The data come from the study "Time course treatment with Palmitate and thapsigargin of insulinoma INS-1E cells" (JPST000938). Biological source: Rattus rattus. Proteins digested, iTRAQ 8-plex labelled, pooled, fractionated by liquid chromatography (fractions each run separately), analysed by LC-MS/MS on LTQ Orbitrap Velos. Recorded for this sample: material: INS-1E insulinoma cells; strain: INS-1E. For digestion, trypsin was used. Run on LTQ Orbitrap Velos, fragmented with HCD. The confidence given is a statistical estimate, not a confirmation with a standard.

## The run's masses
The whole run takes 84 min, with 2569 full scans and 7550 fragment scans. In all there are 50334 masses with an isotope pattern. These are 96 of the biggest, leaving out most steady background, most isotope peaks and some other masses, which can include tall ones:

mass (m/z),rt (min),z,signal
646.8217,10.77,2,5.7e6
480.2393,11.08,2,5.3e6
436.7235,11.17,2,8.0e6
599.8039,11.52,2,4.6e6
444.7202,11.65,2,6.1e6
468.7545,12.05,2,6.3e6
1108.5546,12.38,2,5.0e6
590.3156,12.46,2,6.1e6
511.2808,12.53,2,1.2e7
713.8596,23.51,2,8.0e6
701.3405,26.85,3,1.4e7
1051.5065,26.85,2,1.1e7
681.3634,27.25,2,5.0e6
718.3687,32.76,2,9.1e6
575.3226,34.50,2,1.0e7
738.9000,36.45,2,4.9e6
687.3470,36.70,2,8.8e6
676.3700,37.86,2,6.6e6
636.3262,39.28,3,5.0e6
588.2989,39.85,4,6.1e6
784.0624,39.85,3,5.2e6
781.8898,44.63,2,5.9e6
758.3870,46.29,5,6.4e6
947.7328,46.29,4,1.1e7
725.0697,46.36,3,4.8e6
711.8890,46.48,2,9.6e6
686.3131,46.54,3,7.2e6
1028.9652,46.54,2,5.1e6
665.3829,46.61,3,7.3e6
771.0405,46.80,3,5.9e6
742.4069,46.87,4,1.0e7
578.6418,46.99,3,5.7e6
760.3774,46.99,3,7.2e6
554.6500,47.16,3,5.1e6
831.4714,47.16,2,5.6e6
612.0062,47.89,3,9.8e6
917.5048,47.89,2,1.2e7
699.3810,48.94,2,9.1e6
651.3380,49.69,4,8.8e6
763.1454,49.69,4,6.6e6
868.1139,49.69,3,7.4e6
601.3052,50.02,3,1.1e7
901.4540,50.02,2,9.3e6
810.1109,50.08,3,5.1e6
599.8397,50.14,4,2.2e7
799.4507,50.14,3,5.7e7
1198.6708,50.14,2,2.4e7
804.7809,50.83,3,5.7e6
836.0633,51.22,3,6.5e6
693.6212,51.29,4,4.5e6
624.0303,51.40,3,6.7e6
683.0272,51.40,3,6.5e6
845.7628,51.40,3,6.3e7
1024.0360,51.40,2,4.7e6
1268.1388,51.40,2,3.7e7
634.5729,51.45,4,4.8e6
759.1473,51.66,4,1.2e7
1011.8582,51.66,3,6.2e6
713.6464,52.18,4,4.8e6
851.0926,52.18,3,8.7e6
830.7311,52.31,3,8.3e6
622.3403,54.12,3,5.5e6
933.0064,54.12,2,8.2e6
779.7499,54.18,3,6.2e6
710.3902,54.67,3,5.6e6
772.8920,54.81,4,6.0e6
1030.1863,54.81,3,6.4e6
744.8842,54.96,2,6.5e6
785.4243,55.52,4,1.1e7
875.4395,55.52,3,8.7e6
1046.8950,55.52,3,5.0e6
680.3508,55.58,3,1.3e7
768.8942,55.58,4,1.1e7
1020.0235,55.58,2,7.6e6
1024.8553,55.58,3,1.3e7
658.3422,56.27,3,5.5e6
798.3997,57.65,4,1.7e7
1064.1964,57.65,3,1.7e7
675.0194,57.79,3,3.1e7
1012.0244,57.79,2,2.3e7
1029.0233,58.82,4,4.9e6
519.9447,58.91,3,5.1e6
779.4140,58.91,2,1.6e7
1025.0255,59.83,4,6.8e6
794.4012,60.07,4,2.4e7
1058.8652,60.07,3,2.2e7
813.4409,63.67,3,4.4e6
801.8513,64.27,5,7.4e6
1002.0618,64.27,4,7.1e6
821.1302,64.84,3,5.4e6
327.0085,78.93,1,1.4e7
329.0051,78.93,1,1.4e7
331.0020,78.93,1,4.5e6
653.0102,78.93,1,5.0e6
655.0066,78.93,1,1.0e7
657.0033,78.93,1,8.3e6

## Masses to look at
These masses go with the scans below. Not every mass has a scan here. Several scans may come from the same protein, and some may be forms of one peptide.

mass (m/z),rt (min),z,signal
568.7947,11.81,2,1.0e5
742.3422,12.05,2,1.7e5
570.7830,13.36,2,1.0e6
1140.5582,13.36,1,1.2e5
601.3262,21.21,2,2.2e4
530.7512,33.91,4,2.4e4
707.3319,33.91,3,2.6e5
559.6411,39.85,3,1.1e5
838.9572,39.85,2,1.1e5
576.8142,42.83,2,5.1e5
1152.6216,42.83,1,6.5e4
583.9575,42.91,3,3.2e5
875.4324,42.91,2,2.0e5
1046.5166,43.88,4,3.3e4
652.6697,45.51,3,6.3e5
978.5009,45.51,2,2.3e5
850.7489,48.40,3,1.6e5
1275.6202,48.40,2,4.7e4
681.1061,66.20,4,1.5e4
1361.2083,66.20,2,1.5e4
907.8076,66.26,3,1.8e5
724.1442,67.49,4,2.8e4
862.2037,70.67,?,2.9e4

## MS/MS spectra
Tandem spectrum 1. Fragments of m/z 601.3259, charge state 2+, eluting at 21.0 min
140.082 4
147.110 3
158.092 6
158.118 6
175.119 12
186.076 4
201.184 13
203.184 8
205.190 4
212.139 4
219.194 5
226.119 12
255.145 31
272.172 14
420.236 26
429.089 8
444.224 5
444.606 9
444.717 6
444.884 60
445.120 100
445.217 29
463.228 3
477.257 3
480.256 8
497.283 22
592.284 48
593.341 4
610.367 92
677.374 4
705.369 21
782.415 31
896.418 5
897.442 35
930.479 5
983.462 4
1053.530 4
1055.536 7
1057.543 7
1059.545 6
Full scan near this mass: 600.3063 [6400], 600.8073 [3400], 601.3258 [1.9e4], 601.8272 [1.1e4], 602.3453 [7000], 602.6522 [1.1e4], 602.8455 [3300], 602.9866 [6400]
Candidate: (+304.21)-DGDLPQPR
Conf.: firm, 99%
Source protein: Trophoblast glycoprotein-like (Tpbgl, A0ABK0LGD9, Rattus norvegicus)
Assigned peaks:
610.367,y5
592.284,b3
782.415,y7
255.145,y2-NH3
420.236,b1
497.283,y4
705.369,b4
272.172,y2
175.119,y1
226.119,int(PQ)
480.256,y4-NH3
158.092,y1-NH3
930.479,b6
593.341,y5-NH3
677.374,a4
477.257,b2

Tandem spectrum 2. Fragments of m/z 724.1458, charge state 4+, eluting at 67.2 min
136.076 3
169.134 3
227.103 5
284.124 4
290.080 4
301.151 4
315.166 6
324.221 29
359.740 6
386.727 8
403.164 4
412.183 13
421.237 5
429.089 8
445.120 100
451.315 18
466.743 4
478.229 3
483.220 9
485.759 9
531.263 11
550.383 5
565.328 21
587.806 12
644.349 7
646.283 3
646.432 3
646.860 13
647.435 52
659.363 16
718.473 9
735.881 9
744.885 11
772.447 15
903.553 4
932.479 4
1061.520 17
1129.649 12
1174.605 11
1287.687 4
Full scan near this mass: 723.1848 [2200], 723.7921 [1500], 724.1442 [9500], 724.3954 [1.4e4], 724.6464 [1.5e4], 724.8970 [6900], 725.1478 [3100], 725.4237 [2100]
Candidate: no peptide assigned

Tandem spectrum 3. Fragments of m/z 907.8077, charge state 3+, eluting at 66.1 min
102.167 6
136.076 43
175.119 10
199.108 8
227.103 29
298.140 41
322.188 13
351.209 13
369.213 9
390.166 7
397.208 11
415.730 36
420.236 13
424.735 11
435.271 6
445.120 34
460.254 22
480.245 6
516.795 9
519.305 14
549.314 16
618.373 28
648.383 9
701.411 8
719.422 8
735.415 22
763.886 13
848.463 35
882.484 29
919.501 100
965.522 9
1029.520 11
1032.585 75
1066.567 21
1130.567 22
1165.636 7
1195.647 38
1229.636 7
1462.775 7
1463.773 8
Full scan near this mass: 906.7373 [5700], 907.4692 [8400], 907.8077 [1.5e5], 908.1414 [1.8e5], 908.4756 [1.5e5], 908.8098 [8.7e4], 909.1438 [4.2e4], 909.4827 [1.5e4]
Candidate: (+304.21)-DVVTEAIYPEAVTM(+15.99)FSVNLFR
Conf.: firm, 99%
Source protein: Serine/threonine-protein phosphatase 2A 56 kDa regulatory subunit (Ppp2r5d, A0A8I6A6K6, Rattus norvegicus)
Assigned peaks:
919.501,b6
1032.585,b7
136.076,immonium Y
298.140,int(PEA)
1195.647,b8
848.463,b5
882.484,y7
227.103,int(PE)
618.373,b3
735.415,y6
1130.567,y9
1066.567,y9-CH4SO
549.314,y4
519.305,b2
420.236,b1
763.886,y13²⁺
322.188,y2
397.208,int(PEAV)
1029.520,y8
175.119,y1
648.383,y5
965.522,y8-CH4SO
199.108,int(PE-CO)
719.422,b4
1463.773,y13-CH4SO 13C
701.411,b4-H2O
1462.775,y13-CH4SO
1165.636,y10-CH4SO
390.166,int(YPE)
1229.636,y10
435.271,y3

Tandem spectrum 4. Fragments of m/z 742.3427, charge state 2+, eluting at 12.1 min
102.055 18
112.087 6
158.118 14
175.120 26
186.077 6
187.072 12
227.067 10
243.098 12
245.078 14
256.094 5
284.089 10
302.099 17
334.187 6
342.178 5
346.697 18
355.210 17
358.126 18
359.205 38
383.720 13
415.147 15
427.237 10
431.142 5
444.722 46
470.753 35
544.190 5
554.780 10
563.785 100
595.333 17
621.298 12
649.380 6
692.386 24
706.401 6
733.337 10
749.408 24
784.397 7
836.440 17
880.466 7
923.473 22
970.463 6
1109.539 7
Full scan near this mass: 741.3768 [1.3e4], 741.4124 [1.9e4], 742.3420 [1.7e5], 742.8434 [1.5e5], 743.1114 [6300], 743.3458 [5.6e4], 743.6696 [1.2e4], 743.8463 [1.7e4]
Candidate: no confident match

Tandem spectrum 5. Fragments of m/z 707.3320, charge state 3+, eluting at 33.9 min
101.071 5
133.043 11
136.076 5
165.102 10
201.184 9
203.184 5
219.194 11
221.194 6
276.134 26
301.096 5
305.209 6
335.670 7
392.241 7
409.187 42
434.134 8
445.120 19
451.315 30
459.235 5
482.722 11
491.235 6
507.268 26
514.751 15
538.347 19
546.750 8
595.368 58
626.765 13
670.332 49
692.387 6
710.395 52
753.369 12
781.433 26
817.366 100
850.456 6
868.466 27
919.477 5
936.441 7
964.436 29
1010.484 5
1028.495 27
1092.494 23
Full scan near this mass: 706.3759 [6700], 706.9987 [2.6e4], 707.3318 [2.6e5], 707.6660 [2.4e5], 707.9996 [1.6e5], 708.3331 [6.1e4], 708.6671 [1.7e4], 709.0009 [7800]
Candidate: (+304.21)-SDYM(+15.99)FQC(+57.02)SADGSK(+304.21)
Conf.: firm, 99%
Source protein: Glutathione synthetase (Gss, P46413, Rattus norvegicus)
Assigned peaks:
817.366,b4
595.368,y3
710.395,y4
670.332,b3
451.315,y1
964.436,b5
868.466,y6
1028.495,y7
276.134,int(FQ)
507.268,b2
781.433,y5
1092.494,b6
538.347,y2
514.751,y7²⁺
753.369,b4-CH4SO
133.043,immonium C(cam)
434.134,int(C(+57.02)SAD)
936.441,a5
392.241,b1
692.387,y4-H2O
305.209,intact tag
850.456,y6-H2O
136.076,immonium Y
101.071,immonium Q
1010.484,y7-H2O

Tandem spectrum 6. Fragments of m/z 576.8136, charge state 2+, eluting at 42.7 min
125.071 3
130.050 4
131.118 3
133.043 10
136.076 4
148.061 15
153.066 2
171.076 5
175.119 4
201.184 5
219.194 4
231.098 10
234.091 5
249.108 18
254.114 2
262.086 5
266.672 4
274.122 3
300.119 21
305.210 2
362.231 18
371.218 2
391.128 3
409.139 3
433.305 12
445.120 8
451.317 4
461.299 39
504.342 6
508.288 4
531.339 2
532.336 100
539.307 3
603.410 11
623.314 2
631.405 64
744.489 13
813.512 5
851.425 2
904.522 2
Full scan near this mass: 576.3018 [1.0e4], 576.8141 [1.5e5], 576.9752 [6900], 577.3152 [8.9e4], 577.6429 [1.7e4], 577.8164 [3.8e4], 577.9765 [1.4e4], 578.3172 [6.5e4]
Candidate: (+304.21)-GVAVLC(+57.02)TE
Conf.: firm, 99%
Source protein: Cytoplasmic dynein 1 heavy chain 1 (Dync1h1, M0R9X8, Rattus norvegicus)
Assigned peaks:
532.336,b3
631.405,b4
461.299,b2
249.108,y2
362.231,b1
148.061,y1
744.489,b5
433.305,a2
603.410,a4
133.043,immonium C(cam)
231.098,y2-H2O
504.342,a3
262.086,int(C(+57.02)T)
234.091,int(C(+57.02)T-CO)
130.050,y1-H2O
409.139,y3
274.122,int(LC(+57.02))
391.128,y3-H2O
305.210,intact tag
904.522,b6

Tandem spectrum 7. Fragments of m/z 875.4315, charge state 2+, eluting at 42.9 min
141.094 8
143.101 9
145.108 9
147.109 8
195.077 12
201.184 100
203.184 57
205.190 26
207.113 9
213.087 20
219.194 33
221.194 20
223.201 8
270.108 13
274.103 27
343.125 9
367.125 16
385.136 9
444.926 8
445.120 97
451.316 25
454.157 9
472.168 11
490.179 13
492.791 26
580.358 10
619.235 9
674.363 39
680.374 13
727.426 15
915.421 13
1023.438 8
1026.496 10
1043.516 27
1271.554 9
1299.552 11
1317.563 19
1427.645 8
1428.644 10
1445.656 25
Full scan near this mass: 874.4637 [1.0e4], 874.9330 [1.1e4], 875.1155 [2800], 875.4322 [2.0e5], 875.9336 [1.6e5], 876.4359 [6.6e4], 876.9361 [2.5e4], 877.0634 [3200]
Candidate: (+42.01)-STGDSFETRFEK(+304.21)
Conf.: good, 90%
Source protein: Rho-associated protein kinase 1 (Rock1, Q63644, Rattus norvegicus)
Assigned peaks:
674.363,y8²⁺
274.103,int(TGD)
451.316,y1
213.087,b2-H2O
727.426,y3
490.179,b5
270.108,b3-H2O
1299.552,b11
472.168,b5-H2O
580.358,y2
619.235,b6-H2O
385.136,b4-H2O
1271.554,a11
1023.438,b9

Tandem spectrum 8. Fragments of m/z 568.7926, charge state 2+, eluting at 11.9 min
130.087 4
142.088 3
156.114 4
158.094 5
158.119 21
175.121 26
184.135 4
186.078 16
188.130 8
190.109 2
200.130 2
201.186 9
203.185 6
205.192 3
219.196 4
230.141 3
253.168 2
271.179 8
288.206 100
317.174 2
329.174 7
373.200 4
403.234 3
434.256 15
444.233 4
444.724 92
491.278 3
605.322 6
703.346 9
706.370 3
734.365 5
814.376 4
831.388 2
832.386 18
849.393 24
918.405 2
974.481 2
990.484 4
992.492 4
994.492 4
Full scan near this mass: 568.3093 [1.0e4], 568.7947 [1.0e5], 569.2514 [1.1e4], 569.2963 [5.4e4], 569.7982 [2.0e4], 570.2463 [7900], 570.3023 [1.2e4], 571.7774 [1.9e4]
Candidate: (+304.21)-EGNEDIR
Conf.: firm, 99%
Source protein: Syntaxin-18 (Stx18, Q68FW4, Rattus norvegicus)
Assigned peaks:
288.206,y2
175.121,y1
849.393,b5
434.256,b1
703.346,y6
271.179,y2-NH3
605.322,b3
158.094,y1-NH3
734.365,b4
491.278,b2
403.234,y3
706.370,a4
831.388,b5-H2O

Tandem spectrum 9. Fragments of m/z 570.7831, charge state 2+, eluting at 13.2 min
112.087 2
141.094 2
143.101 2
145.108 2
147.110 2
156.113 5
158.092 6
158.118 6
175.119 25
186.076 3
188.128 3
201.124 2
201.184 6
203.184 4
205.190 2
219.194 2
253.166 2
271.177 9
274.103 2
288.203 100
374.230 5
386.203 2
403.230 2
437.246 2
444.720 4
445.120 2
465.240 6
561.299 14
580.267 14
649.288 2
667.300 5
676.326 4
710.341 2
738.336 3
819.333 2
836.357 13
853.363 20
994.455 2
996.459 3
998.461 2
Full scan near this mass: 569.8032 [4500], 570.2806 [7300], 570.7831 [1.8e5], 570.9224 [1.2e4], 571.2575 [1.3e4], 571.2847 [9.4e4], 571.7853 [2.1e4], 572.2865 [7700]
Candidate: (+304.21)-C(+57.02)DSADLR
Conf.: firm, 99%
Source protein: Mitochondrial fission regulator (Q7TP73, Rattus norvegicus)
Assigned peaks:
288.203,y2
175.119,y1
853.363,b5
561.299,y5
580.267,b2
271.177,y2-NH3
465.240,b1
158.092,y1-NH3
667.300,b3
676.326,y6
738.336,b4
403.230,y3
437.246,a1
649.288,b3-H2O
274.103,int(DSA)
710.341,a4
386.203,y3-NH3
112.087,immonium R-NH3

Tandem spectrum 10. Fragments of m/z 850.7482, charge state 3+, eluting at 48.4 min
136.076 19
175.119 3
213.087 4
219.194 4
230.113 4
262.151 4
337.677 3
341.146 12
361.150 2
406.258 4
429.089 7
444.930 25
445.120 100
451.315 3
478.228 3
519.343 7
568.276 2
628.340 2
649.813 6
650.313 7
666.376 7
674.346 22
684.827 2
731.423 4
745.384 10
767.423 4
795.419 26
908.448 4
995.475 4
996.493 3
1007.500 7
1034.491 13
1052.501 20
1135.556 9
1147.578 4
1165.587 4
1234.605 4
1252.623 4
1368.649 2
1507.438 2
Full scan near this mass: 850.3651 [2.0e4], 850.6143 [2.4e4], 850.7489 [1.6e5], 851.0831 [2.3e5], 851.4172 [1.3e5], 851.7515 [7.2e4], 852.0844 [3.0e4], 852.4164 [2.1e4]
Candidate: (+304.21)-TLM(+15.99)EPDQYSLGSYAPVSESR
Conf.: firm, 99%
Source protein: Rap guanine nucleotide exchange factor 2 (Rapgef2, F1M386, Rattus norvegicus)
Assigned peaks:
795.419,b4
674.346,y6
1052.501,y10
136.076,immonium Y
1034.491,y10-H2O
341.146,int(PDQ)
745.384,y7
1135.556,b7
666.376,b3
519.343,b2
1007.500,b6
406.258,b1
908.448,y8
1147.578,y11-H2O
262.151,y2
995.475,y9
731.423,b4-CH4SO
213.087,int(PD)
1252.623,y12
767.423,a4
1234.605,y12-H2O
1165.587,y11
175.119,y1
337.677,y6²⁺
478.228,y4
996.493,y9 13C

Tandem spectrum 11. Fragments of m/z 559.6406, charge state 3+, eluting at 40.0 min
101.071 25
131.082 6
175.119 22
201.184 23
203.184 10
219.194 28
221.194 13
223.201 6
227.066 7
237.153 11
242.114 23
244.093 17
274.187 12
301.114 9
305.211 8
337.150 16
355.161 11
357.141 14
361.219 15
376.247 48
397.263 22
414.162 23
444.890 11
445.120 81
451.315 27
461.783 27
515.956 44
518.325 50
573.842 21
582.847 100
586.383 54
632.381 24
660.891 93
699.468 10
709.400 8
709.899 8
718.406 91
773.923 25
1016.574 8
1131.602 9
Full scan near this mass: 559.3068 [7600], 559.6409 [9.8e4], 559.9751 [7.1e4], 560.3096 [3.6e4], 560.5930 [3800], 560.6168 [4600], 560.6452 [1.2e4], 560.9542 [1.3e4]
Candidate: (+42.01)-AQDGVELEK(+304.21)SVR
Conf.: firm, 99%
Source protein: Shiftless antiviral inhibitor of ribosomal frameshifting protein homolog (Shfl, Q5RJN4, Rattus norvegicus)
Assigned peaks:
582.847,y7²⁺
660.891,y9²⁺
718.406,y10²⁺
518.325,y6²⁺
461.783,y5²⁺
773.923,y11-NH3²⁺
101.071,immonium Q
632.381,y8²⁺
414.162,b4
242.114,b2
175.119,y1
397.263,y4²⁺
573.842,y7-H2O²⁺
244.093,int(QD)
361.219,y3
357.141,b3
274.187,y2
301.114,int(QDG)
305.211,intact tag
709.899,y10-NH3²⁺
709.400,y10-H2O²⁺

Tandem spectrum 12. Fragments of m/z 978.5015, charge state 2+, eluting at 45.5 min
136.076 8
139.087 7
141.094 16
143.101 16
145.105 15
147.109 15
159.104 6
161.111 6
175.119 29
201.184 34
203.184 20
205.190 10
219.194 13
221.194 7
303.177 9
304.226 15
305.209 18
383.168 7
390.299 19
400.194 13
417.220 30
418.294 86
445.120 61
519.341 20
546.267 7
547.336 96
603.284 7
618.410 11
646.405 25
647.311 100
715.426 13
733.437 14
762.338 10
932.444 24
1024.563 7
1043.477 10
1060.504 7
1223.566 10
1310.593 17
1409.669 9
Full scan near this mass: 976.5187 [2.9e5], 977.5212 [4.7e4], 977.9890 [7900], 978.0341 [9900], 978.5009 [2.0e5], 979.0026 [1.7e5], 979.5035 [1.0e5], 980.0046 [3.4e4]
Candidate: (+304.21)-LEVSYQGLDTENQR
Conf.: firm, 99%
Source protein: Coiled coil domain containing 88A (Ccdc88a, A0ABK0LW68, Rattus norvegicus)
Assigned peaks:
647.311,y5
547.336,b2
418.294,b1
417.220,y3
175.119,y1
646.405,b3
932.444,y8
519.341,a2
390.299,a1
305.209,intact tag
1310.593,y11
733.437,b4
400.194,y3-NH3
715.426,b4-H2O
618.410,a3
1223.566,y10
762.338,y6
1043.477,y9-NH3
303.177,y2
1409.669,y12
136.076,immonium Y
603.284,y10-H2O²⁺
1060.504,y9
546.267,y4
1024.563,b6

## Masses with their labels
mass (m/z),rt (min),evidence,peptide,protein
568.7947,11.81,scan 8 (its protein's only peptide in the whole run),(+304.21)-EGNEDIR,Stx18 (rests on one peptide)
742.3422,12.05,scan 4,not assigned,-
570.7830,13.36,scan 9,(+304.21)-C(+57.02)DSADLR,Mitochondrial fission regulator (Q7TP73)
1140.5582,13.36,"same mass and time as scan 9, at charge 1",(+304.21)-C(+57.02)DSADLR,Mitochondrial fission regulator (Q7TP73)
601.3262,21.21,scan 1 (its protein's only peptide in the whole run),(+304.21)-DGDLPQPR,Tpbgl (rests on one peptide)
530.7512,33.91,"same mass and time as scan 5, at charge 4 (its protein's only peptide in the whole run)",(+304.21)-SDYM(+15.99)FQC(+57.02)SADGSK(+304.21),Gss (rests on one peptide)
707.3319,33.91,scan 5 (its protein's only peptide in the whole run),(+304.21)-SDYM(+15.99)FQC(+57.02)SADGSK(+304.21),Gss (rests on one peptide)
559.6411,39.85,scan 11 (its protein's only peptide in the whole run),(+42.01)-AQDGVELEK(+304.21)SVR,Shfl (rests on one peptide)
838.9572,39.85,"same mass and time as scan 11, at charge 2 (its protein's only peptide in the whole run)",(+42.01)-AQDGVELEK(+304.21)SVR,Shfl (rests on one peptide)
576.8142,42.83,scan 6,(+304.21)-GVAVLC(+57.02)TE,Dync1h1
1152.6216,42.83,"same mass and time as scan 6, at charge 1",(+304.21)-GVAVLC(+57.02)TE,Dync1h1
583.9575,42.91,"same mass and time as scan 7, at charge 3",(+42.01)-STGDSFETRFEK(+304.21),Rock1
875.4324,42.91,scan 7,(+42.01)-STGDSFETRFEK(+304.21),Rock1
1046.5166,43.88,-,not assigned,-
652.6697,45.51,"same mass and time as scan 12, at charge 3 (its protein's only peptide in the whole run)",(+304.21)-LEVSYQGLDTENQR,Ccdc88a (rests on one peptide)
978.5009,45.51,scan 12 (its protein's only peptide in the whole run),(+304.21)-LEVSYQGLDTENQR,Ccdc88a (rests on one peptide)
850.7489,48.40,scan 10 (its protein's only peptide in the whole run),(+304.21)-TLM(+15.99)EPDQYSLGSYAPVSESR,Rapgef2 (rests on one peptide)
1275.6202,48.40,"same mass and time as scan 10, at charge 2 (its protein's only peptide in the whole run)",(+304.21)-TLM(+15.99)EPDQYSLGSYAPVSESR,Rapgef2 (rests on one peptide)
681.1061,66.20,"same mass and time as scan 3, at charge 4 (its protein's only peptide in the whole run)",(+304.21)-DVVTEAIYPEAVTM(+15.99)FSVNLFR,Ppp2r5d (rests on one peptide)
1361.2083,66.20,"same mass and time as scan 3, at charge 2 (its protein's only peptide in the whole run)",(+304.21)-DVVTEAIYPEAVTM(+15.99)FSVNLFR,Ppp2r5d (rests on one peptide)
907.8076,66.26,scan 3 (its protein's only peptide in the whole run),(+304.21)-DVVTEAIYPEAVTM(+15.99)FSVNLFR,Ppp2r5d (rests on one peptide)
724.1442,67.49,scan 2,not assigned,-
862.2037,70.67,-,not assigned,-